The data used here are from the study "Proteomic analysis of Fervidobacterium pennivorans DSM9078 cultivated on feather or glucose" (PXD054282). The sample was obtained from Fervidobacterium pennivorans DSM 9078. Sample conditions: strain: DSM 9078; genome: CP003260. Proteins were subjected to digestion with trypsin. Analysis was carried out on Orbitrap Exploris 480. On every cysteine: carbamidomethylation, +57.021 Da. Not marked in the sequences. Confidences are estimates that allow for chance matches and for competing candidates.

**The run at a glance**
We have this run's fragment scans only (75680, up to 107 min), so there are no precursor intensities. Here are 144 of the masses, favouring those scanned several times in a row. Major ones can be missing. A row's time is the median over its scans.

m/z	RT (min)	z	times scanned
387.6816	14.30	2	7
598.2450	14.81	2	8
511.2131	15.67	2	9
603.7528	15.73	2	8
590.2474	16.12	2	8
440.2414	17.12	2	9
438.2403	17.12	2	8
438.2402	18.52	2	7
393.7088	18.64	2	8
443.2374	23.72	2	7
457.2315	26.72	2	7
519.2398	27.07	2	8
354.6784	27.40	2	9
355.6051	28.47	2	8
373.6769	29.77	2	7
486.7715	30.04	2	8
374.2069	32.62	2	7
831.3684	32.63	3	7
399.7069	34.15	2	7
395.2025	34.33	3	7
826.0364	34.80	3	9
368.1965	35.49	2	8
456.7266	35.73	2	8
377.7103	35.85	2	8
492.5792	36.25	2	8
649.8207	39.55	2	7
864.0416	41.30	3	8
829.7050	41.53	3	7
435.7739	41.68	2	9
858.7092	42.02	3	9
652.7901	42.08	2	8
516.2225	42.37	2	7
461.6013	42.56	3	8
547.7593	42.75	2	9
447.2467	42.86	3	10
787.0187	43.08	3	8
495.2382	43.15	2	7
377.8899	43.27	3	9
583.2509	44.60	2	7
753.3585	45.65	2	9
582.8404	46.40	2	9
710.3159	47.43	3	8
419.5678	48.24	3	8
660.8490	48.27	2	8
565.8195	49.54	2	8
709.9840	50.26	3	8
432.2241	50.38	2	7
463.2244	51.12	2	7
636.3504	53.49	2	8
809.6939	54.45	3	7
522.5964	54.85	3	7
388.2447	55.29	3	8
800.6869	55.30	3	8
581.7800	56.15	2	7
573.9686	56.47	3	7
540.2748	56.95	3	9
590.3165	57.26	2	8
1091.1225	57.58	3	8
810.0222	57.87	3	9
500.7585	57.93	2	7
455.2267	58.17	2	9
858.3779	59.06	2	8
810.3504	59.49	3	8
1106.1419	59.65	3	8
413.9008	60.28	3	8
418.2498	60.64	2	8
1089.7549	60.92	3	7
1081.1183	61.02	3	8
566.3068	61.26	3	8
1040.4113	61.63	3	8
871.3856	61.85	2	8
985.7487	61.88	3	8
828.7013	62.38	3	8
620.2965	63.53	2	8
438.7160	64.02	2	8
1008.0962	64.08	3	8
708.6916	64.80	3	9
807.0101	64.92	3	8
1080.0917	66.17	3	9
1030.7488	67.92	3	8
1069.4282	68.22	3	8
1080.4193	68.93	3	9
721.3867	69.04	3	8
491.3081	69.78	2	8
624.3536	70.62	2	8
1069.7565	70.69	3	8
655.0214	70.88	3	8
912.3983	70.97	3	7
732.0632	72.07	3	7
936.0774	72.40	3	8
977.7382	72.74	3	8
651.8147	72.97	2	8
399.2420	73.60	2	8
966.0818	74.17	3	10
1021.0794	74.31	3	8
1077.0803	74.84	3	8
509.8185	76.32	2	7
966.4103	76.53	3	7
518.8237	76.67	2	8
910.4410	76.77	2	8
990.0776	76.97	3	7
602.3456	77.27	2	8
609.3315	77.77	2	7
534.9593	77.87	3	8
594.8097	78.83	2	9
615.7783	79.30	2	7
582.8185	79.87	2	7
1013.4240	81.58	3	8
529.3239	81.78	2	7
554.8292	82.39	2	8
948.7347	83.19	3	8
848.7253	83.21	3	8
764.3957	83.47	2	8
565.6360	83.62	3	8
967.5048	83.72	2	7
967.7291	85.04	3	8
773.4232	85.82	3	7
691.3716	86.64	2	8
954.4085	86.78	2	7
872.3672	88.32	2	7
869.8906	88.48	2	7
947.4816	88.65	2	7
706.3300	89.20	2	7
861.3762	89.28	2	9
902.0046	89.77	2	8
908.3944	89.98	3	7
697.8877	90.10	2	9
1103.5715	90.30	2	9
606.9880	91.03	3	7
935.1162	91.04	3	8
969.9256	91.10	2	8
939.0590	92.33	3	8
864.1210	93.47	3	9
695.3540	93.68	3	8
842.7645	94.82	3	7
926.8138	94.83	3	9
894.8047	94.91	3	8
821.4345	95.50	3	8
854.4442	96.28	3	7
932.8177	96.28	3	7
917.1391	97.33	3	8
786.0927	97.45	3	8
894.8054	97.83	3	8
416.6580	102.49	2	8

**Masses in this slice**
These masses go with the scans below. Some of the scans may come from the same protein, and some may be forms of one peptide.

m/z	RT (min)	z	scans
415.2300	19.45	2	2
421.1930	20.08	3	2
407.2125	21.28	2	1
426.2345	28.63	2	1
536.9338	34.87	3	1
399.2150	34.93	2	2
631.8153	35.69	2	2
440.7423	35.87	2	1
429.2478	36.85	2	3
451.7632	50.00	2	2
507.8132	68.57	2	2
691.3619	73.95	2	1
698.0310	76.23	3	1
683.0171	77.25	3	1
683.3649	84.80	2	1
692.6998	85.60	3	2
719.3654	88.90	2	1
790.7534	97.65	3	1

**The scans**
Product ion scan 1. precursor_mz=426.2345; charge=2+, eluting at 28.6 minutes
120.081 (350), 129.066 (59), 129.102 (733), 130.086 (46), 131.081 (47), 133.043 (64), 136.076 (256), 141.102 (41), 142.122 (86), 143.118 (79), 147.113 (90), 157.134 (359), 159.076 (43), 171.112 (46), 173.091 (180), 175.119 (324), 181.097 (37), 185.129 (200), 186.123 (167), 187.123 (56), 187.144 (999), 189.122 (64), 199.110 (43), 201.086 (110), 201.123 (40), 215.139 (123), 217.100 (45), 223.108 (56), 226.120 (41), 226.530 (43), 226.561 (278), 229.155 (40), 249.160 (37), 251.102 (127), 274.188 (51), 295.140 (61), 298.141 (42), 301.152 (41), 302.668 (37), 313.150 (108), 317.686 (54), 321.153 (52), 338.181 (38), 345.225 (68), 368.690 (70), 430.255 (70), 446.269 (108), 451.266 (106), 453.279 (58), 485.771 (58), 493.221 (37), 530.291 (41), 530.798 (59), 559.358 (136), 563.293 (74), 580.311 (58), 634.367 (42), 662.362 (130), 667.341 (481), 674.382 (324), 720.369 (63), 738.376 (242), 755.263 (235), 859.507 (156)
Annotation:
175.119 y1
338.181 y2
451.266 y3
580.311 y4
667.341 y5
738.376 y6
185.129 b2
321.153 y2-17
720.369 y6-18
157.134 a2
136.076 Imm-Y
Leading candidate: LASEIYR (prob. 0.99)
Source protein: DNA polymerase III subunit gamma/tau (dnaX, H9UBJ8)
Probable second peptide in the scan: TIAEGKDLTAVR/3 at m/z 425.24, with b2 215.139, y2 274.188, y3 345.225, y4 446.269, y5 559.358, y6 674.382

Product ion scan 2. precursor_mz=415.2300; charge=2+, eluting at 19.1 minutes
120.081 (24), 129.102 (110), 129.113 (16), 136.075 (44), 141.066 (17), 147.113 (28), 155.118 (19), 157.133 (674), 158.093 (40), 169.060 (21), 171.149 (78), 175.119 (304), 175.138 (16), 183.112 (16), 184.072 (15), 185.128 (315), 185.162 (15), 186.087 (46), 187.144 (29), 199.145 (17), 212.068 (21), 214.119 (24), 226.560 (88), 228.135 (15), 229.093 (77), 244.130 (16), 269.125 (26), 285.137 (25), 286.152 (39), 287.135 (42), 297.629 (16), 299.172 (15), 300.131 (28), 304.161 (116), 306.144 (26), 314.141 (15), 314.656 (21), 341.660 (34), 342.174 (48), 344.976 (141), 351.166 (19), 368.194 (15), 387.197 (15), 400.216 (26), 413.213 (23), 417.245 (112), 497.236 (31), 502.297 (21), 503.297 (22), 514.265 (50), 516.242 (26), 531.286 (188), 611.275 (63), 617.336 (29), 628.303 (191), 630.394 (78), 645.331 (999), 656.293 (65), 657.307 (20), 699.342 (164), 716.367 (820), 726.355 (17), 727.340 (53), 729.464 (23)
Annotation:
175.119 y1
304.161 y2
417.245 y3
531.286 y4
645.331 y5
716.367 y6
185.128 b2
299.172 b3
413.213 b4
158.093 y1-17
286.152 y2-18
287.135 y2-17
400.216 y3-17
514.265 y4-17
628.303 y5-17
314.656 y5-17(2+)
699.342 y6-17
157.133 a2
186.087 internal AN
228.135 internal NL
229.093 internal NN
300.131 internal ANN
342.174 internal NNL
129.113 Imm-R
Leading candidate: LANNLER (prob. 0.99)
Source protein: Phosphate-specific transport system accessory protein PhoU (Ferpe_1798, H9UEA8)

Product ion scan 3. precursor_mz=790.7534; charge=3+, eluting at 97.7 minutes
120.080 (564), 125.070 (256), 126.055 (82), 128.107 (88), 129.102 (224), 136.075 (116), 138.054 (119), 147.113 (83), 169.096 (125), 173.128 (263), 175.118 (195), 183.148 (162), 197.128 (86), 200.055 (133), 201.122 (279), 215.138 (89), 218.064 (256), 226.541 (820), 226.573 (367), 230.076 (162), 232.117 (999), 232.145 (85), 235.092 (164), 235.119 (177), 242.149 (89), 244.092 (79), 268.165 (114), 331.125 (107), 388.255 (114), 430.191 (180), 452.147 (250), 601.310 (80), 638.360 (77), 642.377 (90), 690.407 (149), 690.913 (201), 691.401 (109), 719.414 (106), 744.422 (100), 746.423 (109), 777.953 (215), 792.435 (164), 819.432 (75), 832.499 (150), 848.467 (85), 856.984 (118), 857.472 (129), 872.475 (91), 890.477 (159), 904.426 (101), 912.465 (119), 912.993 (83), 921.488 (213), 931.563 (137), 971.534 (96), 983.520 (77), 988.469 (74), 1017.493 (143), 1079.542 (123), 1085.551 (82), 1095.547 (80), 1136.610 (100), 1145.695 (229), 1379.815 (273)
Annotation:
175.118 y1
719.414 y6
832.499 y7
931.563 y8
1145.695 y10
1379.815 y12
690.407 y12(2+)
856.984 y15(2+)
921.488 y16(2+)
1085.551 y19(2+)
201.122 b2
430.191 b4
746.423 y13-17(2+)
848.467 y15-17(2+)
912.993 y16-17(2+)
173.128 a2
331.125 internal TND
120.080 Imm-F
690.913 y12(2+) iso1
Leading candidate: VTNDVEGFEPHTLVLNVLFAR (prob. 0.99)
Source protein: Phosphate-specific transport system accessory protein PhoU (Ferpe_1798, H9UEA8)

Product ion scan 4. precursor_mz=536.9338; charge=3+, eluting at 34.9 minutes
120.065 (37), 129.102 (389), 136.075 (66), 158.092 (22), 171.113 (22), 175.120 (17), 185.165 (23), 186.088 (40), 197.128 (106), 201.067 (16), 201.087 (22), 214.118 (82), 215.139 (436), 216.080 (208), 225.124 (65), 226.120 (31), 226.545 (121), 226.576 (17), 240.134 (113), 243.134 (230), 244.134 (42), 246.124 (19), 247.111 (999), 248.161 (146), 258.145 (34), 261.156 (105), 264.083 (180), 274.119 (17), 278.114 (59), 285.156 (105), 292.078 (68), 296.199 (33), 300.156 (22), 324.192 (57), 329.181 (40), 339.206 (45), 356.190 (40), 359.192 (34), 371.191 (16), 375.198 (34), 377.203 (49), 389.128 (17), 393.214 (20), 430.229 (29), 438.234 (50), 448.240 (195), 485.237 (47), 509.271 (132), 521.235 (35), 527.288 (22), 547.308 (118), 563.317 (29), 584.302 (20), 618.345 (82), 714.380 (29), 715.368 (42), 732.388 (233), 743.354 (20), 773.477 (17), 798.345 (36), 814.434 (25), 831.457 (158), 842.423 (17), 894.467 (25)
Annotation:
175.120 y1
894.467 y7
158.092 y1-17
714.380 y6-17
136.075 Imm-Y
Leading candidate: ENEDVKYNETVLR (prob. 0.60); alternatively EGFSDEVINQTIEK (prob. 0.05)
Source protein: mannose-1-phosphate guanylyltransferase (Ferpe_0149, H9U9V9), if the peptide is right

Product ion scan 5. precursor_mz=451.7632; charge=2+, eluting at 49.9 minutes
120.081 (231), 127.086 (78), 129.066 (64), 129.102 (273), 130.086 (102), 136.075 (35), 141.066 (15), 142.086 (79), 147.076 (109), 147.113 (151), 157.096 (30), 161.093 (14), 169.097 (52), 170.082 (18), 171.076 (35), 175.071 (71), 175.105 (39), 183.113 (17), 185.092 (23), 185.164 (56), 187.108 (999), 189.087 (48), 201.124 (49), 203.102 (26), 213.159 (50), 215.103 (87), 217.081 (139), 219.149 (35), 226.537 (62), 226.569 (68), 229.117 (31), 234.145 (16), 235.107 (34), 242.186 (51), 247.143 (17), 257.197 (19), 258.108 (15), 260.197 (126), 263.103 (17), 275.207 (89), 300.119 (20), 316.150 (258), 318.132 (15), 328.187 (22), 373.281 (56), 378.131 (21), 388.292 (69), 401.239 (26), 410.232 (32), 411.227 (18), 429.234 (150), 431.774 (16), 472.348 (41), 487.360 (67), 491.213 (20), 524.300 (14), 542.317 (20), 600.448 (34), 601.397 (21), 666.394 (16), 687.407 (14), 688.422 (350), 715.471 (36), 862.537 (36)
Annotation:
147.113 y1
260.197 y2
373.281 y3
472.348 y4
601.397 y5
688.422 y6
215.103 b2
129.102 y1-18
130.086 y1-17
242.186 y2-18
187.108 a2
316.150 internal VSE
429.234 internal SEVI
Leading candidate: DVSEVIIK (prob. 0.99)
Source protein: Ribonuclease, Rne/Rng family (Ferpe_0374, H9UAH1)

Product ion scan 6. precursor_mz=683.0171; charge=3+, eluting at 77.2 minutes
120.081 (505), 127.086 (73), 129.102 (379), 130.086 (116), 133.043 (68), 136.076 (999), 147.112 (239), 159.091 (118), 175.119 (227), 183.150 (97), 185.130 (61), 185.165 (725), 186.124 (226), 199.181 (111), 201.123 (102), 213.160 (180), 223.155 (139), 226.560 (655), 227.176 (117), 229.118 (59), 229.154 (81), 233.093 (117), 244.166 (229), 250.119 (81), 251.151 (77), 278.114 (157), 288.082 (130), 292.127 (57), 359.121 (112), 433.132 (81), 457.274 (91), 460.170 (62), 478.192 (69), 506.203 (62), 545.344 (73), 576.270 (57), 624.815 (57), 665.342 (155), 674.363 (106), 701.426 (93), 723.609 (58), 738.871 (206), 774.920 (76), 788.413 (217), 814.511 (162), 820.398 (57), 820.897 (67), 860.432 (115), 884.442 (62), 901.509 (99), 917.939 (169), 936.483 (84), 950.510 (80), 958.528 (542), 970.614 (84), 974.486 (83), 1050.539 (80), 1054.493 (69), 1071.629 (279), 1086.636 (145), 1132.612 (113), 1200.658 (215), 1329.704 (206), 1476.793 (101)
Annotation:
175.119 y1
545.344 y4
788.413 y6
901.509 y7
958.528 y8
1071.629 y9
1200.658 y10
1329.704 y11
665.342 y11(2+)
1476.793 y12
860.432 y15(2+)
917.939 y16(2+)
974.486 y17(2+)
213.160 b2
185.165 a2
288.082 internal DGD
359.121 internal DGDA
120.081 Imm-F
Leading candidate: VIDGDAFEELGINEELKR (prob. 0.99)
Source protein: Ribonuclease, Rne/Rng family (Ferpe_0374, H9UAH1)

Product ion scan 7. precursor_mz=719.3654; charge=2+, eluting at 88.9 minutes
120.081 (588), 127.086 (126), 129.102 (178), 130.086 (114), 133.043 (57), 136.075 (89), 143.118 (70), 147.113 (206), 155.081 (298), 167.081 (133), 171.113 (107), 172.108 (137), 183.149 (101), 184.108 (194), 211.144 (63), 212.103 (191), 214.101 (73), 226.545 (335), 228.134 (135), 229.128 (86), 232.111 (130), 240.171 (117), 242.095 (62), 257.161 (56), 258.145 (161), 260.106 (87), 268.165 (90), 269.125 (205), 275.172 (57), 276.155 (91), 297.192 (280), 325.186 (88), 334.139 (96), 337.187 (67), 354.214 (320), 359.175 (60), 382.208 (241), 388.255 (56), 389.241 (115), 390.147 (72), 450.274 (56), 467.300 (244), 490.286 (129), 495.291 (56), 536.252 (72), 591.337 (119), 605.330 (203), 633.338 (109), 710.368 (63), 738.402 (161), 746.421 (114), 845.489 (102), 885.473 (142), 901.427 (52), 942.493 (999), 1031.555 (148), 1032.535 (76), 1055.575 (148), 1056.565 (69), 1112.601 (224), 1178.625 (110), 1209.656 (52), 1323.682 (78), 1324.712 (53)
Annotation:
147.113 y1
275.172 y2
388.255 y3
633.338 y5
746.421 y6
845.489 y7
1031.555 y9
1178.625 y10
260.106 b2
129.102 y1-18
130.086 y1-17
257.161 y2-18
258.145 y2-17
242.095 b2-18
390.147 b3-17
901.427 b8-18
232.111 a2
334.139 internal FGE
359.175 internal INM
120.081 Imm-F
Leading candidate: QMFGEVINMLQK (prob. 0.99)
Source protein: Phosphate-specific transport system accessory protein PhoU (Ferpe_1798, H9UEA8)

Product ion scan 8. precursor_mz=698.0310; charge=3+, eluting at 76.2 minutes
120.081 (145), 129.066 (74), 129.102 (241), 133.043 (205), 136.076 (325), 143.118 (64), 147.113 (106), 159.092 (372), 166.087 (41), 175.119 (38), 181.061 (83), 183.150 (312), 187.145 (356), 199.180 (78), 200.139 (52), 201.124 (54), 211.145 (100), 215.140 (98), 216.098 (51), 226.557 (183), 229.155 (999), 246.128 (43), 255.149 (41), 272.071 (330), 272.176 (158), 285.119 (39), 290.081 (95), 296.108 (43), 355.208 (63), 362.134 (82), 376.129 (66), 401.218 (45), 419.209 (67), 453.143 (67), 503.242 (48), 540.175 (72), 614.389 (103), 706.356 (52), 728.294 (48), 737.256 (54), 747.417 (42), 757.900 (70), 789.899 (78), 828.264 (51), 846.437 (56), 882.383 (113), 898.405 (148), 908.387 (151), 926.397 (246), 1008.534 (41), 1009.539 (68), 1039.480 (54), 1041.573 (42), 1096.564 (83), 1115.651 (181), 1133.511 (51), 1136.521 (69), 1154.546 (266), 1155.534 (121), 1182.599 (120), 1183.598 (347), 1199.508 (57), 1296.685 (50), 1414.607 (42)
Annotation:
147.113 y1
614.389 y6
1115.651 y10
789.899 y14(2+)
846.437 y15(2+)
215.140 b2
401.218 b3
129.102 y1-18
229.155 y2-17
757.900 y14-64(2+)
187.145 a2
120.081 Imm-F
159.092 Imm-W
Leading candidate: TLWISDNM[+15.9949]PEFKPSALVK (prob. 0.90)
Source protein: Phosphate-specific transport system accessory protein PhoU (Ferpe_1798, H9UEA8)

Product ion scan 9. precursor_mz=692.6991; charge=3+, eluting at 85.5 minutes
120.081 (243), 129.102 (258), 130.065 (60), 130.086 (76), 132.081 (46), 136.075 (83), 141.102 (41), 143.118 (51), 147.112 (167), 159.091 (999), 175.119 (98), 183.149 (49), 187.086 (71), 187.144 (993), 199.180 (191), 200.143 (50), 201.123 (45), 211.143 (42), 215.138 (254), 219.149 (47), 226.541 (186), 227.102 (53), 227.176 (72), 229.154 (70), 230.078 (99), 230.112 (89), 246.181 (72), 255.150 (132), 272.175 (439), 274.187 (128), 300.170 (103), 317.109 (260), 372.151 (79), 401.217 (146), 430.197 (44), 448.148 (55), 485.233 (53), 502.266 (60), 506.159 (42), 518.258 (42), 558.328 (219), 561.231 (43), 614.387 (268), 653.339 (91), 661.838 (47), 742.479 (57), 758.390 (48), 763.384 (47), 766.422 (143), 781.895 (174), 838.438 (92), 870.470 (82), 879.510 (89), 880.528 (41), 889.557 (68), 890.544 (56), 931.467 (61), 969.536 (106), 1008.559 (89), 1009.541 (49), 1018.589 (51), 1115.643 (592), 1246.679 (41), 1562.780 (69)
Against scan 8, this peptide measures about 16.00 Da lighter. Shared peaks include that scan's b2, b3, y1, y6 and y10. Shifted by that mass, divided by the ion's charge: that scan's y14(2+) to 781.895, y15(2+) to 838.438.
Annotation:
147.112 y1
246.181 y2
614.387 y6
742.479 y7
889.557 y8
1018.589 y9
1115.643 y10
558.328 y10(2+)
1246.679 y11
1562.780 y14
781.895 y14(2+)
838.438 y15(2+)
931.467 y16(2+)
215.138 b2
401.217 b3
129.102 y1-18
130.086 y1-17
229.154 y2-17
187.144 a2
201.123 internal IS
227.102 internal PE
230.078 internal DN
272.175 internal LW-28
300.170 internal LW
317.109 internal SDN
448.148 internal SDNM
502.266 internal PEFK
120.081 Imm-F
159.091 Imm-W
Leading candidate: TLWISDNMPEFKPSALVK (prob. 0.99)
Source protein: Phosphate-specific transport system accessory protein PhoU (Ferpe_1798, H9UEA8)

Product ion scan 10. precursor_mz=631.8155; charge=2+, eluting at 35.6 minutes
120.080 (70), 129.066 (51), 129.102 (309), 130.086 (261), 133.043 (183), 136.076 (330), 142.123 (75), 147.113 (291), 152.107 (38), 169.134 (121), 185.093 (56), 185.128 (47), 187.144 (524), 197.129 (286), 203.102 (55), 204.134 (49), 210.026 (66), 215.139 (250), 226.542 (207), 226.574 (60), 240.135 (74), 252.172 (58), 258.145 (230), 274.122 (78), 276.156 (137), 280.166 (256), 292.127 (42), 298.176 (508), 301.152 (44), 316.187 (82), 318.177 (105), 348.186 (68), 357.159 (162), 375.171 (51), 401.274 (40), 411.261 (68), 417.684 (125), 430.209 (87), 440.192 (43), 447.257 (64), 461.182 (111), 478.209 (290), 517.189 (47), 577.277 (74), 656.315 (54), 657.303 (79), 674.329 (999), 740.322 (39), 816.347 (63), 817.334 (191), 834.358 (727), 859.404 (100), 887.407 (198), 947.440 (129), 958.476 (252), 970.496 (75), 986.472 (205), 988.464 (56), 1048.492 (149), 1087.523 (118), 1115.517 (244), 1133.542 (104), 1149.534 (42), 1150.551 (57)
Annotation:
147.113 y1
204.134 y2
318.177 y3
478.209 y4
577.277 y5
674.329 y6
834.358 y7
417.684 y7(2+)
947.440 y8
1048.492 y9
1149.534 y10
215.139 b2
316.187 b3
129.102 y1-18
130.086 y1-17
301.152 y3-17
461.182 y4-17
657.303 y6-17
817.334 y7-17
197.129 b2-18
298.176 b3-18
411.261 b4-18
187.144 a2
185.093 internal TT-18
203.102 internal TT
274.122 internal IC
357.159 internal CPV
375.171 internal TIC
517.189 internal CPVC
133.043 Imm-C(cam)
Leading candidate: LTTICPVCNGK (prob. 0.99)
Source protein: Ribonuclease, Rne/Rng family (Ferpe_0374, H9UAH1)

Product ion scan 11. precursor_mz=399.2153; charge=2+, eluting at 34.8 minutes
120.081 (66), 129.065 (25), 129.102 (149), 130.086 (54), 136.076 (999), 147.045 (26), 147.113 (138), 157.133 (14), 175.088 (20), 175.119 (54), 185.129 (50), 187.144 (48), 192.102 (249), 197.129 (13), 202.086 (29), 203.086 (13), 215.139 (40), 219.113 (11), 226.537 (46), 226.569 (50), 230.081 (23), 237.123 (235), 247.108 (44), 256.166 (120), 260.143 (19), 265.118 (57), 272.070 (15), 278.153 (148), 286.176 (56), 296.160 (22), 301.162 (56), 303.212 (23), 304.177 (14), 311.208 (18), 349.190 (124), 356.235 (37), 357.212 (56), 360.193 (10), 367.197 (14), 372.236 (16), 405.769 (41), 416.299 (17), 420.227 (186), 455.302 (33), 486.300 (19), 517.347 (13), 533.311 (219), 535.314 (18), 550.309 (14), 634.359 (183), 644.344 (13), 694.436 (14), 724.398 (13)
Annotation:
147.113 y1
278.153 y2
349.190 y3
420.227 y4
533.311 y5
634.359 y6
265.118 b2
129.102 y1-18
130.086 y1-17
260.143 y2-18
247.108 b2-18
360.193 b3-18
237.123 a2
157.133 internal IA-28
175.088 internal AM-28
185.129 internal IA
187.144 internal TI-28
197.129 internal TI-18
203.086 internal AM
215.139 internal TI
256.166 internal IAA
286.176 internal TIA
357.212 internal TIAA
136.076 Imm-Y
Leading candidate: YTIAAMK (prob. 0.99)
Source protein: Phosphate-specific transport system accessory protein PhoU (Ferpe_1798, H9UEA8)

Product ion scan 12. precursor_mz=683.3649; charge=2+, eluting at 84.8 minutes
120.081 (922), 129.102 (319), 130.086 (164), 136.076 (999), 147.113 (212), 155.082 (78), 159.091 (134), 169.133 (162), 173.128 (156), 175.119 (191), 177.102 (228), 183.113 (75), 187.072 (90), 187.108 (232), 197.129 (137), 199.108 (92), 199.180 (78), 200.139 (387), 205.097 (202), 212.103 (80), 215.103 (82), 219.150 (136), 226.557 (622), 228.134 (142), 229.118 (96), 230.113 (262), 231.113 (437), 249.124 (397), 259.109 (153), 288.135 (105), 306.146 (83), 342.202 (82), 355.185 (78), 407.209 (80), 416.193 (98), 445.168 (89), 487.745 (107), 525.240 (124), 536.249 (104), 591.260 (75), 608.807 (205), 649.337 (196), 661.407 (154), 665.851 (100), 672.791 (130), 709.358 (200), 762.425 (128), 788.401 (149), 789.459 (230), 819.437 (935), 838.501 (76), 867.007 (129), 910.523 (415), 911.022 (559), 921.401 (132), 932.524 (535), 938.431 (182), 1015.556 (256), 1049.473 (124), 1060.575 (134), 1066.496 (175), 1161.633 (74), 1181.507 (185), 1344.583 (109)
Annotation:
175.119 y1
407.209 y3
536.249 y4
649.337 y5
762.425 y6
819.437 y7
932.524 y8
1060.575 y9
1161.633 y10
205.097 b2
306.146 b3
288.135 b3-18
416.193 b4-18
177.102 a2
120.081 Imm-F
Leading candidate: GFTQLGLLEMTR (prob. 0.99)
Source protein: Ribonuclease, Rne/Rng family (Ferpe_0374, H9UAH1)

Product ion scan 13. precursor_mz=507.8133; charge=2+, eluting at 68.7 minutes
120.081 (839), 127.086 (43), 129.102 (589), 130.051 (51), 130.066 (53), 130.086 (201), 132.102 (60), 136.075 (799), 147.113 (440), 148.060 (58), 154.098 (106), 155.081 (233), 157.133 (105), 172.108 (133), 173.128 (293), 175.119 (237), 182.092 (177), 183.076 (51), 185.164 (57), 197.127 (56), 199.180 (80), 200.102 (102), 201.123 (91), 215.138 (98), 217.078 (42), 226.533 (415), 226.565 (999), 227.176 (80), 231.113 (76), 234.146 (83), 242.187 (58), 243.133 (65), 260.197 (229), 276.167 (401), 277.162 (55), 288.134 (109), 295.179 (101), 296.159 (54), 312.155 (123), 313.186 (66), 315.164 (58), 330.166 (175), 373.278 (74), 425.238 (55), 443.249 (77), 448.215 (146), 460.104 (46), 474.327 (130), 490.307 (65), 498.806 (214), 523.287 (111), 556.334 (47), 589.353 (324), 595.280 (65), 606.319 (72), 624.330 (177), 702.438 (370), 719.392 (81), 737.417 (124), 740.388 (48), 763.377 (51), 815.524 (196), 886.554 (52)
Annotation:
147.113 y1
260.197 y2
373.278 y3
474.327 y4
589.353 y5
295.179 y5(2+)
702.438 y6
815.524 y7
886.554 y8
200.102 b2
313.186 b3
129.102 y1-18
130.086 y1-17
242.187 y2-18
182.092 b2-18
183.076 b2-17
296.159 b3-17
523.287 b5-18
624.330 b6-18
737.417 b7-18
172.108 a2
498.806 p-18(2+)
312.155 internal IDT-18
330.166 internal IDT
443.249 internal IIDT
Leading candidate: QAIIDTLIK (prob. 0.99)
Source protein: ABC-type uncharacterized transport system, permease component (Ferpe_0006, H9U9H6)

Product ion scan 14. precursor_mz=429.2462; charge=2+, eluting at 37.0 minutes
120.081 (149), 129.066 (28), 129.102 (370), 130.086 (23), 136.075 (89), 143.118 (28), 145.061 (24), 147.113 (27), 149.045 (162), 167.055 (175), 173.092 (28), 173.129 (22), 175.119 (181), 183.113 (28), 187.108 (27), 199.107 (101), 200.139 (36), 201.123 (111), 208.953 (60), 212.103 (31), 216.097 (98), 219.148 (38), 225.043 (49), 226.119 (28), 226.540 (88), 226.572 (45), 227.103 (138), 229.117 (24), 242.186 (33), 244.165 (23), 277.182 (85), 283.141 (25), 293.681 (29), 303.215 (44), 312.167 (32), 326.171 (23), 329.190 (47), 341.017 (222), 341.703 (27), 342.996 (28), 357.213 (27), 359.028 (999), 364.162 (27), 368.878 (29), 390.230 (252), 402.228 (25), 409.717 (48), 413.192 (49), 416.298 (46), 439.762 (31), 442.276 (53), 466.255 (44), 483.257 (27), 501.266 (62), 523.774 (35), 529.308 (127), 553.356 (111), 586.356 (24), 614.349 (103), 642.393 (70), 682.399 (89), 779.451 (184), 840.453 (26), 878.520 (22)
Annotation:
175.119 y1
329.190 y3
442.276 y4
642.393 y6
216.097 b2
312.167 y3-17
Leading candidate: TNISLPGR (prob. 0.65)
Source protein: Ribonuclease, Rne/Rng family (Ferpe_0374, H9UAH1), if the peptide is right

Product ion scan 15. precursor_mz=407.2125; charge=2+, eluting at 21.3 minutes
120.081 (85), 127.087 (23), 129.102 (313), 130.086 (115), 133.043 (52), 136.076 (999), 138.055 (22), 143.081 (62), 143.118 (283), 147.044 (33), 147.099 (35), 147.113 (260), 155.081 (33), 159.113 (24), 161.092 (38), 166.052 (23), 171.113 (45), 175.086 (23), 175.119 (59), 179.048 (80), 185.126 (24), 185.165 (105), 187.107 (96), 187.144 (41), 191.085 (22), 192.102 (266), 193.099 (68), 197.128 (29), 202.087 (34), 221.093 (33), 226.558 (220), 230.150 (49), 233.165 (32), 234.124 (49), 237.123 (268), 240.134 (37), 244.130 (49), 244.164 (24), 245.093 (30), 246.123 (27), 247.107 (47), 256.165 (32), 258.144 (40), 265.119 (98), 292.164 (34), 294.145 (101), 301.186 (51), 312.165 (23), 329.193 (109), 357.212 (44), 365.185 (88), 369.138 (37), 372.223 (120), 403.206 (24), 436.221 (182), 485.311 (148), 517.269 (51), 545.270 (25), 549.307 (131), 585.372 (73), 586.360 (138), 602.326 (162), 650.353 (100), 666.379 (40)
Compared with scan 11, this peptide measures about 15.99 Da heavier. The peaks in common include that scan's b2 and y1. Shifted by that mass: scan 11's y2 to 294.145, y3 to 365.185, y4 to 436.221, y5 to 549.307, y6 to 650.353.
Annotation:
147.113 y1
294.145 y2
365.185 y3
436.221 y4
549.307 y5
650.353 y6
265.119 b2
129.102 y1-18
130.086 y1-17
230.150 y2-64
301.186 y3-64
372.223 y4-64
485.311 y5-64
247.107 b2-18
237.123 a2
256.165 internal IAA
357.212 internal TIAA
136.076 Imm-Y
Leading candidate: YTIAAM[+15.9949]K (prob. 0.99)
Source protein: Phosphate-specific transport system accessory protein PhoU (Ferpe_1798, H9UEA8)

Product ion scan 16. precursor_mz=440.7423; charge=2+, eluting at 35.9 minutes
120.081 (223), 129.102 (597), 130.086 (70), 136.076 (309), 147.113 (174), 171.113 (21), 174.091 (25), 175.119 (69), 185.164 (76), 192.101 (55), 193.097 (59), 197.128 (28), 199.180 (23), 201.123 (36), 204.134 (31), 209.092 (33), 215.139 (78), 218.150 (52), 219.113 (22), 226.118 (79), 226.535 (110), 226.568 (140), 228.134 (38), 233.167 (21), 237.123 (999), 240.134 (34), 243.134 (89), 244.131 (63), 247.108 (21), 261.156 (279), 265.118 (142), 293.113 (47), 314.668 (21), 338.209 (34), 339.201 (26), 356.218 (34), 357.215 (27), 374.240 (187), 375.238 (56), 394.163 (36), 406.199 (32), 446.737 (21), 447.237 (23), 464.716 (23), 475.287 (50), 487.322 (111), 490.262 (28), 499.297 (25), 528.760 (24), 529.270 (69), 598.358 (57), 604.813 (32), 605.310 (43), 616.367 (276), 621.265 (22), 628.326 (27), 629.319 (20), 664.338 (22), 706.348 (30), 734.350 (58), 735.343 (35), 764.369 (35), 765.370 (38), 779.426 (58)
Annotation:
147.113 y1
261.156 y2
374.240 y3
487.322 y4
616.367 y5
779.426 y6
265.118 b2
394.163 b3
129.102 y1-18
130.086 y1-17
244.131 y2-17
357.215 y3-17
598.358 y5-18
247.108 b2-18
237.123 a2
215.139 internal EI-28
228.134 internal LN
243.134 internal EI
293.113 internal YE
338.209 internal EIL-18
356.218 internal EIL
406.199 internal YEI
136.076 Imm-Y
Leading candidate: TYEILNK (prob. 0.99)
Source protein: mannose-1-phosphate guanylyltransferase (Ferpe_0149, H9U9V9)

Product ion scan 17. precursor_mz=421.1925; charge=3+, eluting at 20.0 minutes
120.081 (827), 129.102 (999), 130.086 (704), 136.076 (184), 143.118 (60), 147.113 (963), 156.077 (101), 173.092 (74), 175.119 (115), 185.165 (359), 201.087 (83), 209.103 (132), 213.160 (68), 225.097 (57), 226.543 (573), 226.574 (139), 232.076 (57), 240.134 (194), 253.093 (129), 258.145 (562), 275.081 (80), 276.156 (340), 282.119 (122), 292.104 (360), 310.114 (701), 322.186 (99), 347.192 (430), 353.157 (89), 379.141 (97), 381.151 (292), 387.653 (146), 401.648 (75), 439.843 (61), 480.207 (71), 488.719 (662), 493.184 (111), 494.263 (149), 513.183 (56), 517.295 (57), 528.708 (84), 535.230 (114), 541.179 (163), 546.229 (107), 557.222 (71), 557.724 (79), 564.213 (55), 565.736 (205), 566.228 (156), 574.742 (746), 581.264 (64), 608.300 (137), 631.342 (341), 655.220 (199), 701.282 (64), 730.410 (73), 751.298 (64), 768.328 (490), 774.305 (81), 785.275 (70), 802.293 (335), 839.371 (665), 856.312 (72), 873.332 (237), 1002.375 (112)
Annotation:
147.113 y1
276.156 y2
347.192 y3
494.263 y4
608.300 y5
768.328 y6
839.371 y7
488.719 y8(2+)
546.229 y9(2+)
574.742 y10(2+)
129.102 y1-18
130.086 y1-17
480.207 y8-17(2+)
565.736 y10-18(2+)
566.228 y10-17(2+)
143.118 a2
258.145 a3
173.092 internal AE-28
201.087 internal AE
209.103 internal HA
225.097 internal DH-28
232.076 internal AC
253.093 internal DH
275.081 internal CN
310.114 internal GDH
381.151 internal GDHA
493.184 internal ACNF
120.081 Imm-F
Leading candidate: IGDHACNFAEK (prob. 0.99)
Source protein: Phosphate-specific transport system accessory protein PhoU (Ferpe_1798, H9UEA8)

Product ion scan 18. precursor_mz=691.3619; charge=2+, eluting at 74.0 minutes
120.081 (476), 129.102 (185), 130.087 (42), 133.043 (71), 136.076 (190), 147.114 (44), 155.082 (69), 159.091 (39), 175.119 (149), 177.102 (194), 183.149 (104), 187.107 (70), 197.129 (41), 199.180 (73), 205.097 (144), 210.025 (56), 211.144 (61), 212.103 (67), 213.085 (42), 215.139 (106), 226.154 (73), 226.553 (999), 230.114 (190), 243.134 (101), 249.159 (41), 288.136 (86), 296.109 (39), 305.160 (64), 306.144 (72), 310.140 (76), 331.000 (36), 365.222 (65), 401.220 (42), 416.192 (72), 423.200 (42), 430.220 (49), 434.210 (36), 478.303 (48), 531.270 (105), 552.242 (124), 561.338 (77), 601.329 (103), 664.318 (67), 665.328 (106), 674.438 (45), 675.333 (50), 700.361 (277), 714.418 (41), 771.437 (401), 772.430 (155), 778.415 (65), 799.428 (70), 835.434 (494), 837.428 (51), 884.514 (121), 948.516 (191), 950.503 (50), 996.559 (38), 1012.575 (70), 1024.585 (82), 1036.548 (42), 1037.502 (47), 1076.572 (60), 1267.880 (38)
Relative to scan 12, this peptide measures about 15.99 Da heavier. Shared peaks include scan 12's b2, b3 and y1. Moved by the same mass: scan 12's y3 to 423.200, y4 to 552.242, y5 to 665.328, y6 to 778.415, y7 to 835.434.
Annotation:
175.119 y1
423.200 y3
552.242 y4
665.328 y5
778.415 y6
835.434 y7
948.516 y8
1076.572 y9
205.097 b2
306.144 b3
601.329 y5-64
714.418 y6-64
771.437 y7-64
884.514 y8-64
1012.575 y9-64
288.136 b3-18
416.192 b4-18
700.361 b7-17
177.102 a2
120.081 Imm-F
Leading candidate: GFTQLGLLEM[+15.9949]TR (prob. 0.99)
Source protein: Ribonuclease, Rne/Rng family (Ferpe_0374, H9UAH1)

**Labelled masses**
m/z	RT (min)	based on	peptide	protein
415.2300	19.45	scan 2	LANNLER	Phosphate-specific transport system accessory protein PhoU (H9UEA8)
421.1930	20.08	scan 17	IGDHACNFAEK	Phosphate-specific transport system accessory protein PhoU (H9UEA8)
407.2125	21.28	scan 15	YTIAAM[+15.9949]K	Phosphate-specific transport system accessory protein PhoU (H9UEA8)
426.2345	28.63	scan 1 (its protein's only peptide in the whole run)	LASEIYR	dnaX (rests on one peptide)
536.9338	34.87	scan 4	ENEDVKYNETVLR (uncertain)	mannose-1-phosphate guanylyltransferase (H9U9V9), if the peptide is right
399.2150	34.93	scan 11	YTIAAMK	Phosphate-specific transport system accessory protein PhoU (H9UEA8)
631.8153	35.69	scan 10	LTTICPVCNGK	Ribonuclease, Rne/Rng family (H9UAH1)
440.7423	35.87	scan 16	TYEILNK	mannose-1-phosphate guanylyltransferase (H9U9V9)
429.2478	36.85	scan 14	TNISLPGR (uncertain)	Ribonuclease, Rne/Rng family (H9UAH1), if the peptide is right
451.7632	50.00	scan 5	DVSEVIIK	Ribonuclease, Rne/Rng family (H9UAH1)
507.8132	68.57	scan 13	QAIIDTLIK	ABC-type uncharacterized transport system, permease component (H9U9H6)
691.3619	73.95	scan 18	GFTQLGLLEM[+15.9949]TR	Ribonuclease, Rne/Rng family (H9UAH1)
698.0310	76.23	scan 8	TLWISDNM[+15.9949]PEFKPSALVK	Phosphate-specific transport system accessory protein PhoU (H9UEA8)
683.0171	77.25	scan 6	VIDGDAFEELGINEELKR	Ribonuclease, Rne/Rng family (H9UAH1)
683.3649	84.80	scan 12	GFTQLGLLEMTR	Ribonuclease, Rne/Rng family (H9UAH1)
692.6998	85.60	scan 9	TLWISDNMPEFKPSALVK	Phosphate-specific transport system accessory protein PhoU (H9UEA8)
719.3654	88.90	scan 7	QMFGEVINMLQK	Phosphate-specific transport system accessory protein PhoU (H9UEA8)
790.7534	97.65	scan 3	VTNDVEGFEPHTLVLNVLFAR	Phosphate-specific transport system accessory protein PhoU (H9UEA8)

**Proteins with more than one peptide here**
- Scans 2, 3, 7, 8, 9, 11, 15 and 17: 6 peptides of Phosphate-specific transport system accessory protein PhoU (Ferpe_1798, H9UEA8). These scans cover residues 82-136 and 166-186 of its 215 residues.
- Scans 5, 6, 10, 12 and 18: 4 peptides of Ribonuclease, Rne/Rng family (Ferpe_0374, H9UAH1). These scans cover residues 240-257, 358-369, 380-390 and 413-420 of its 460 residues. Scan 14 may belong here too.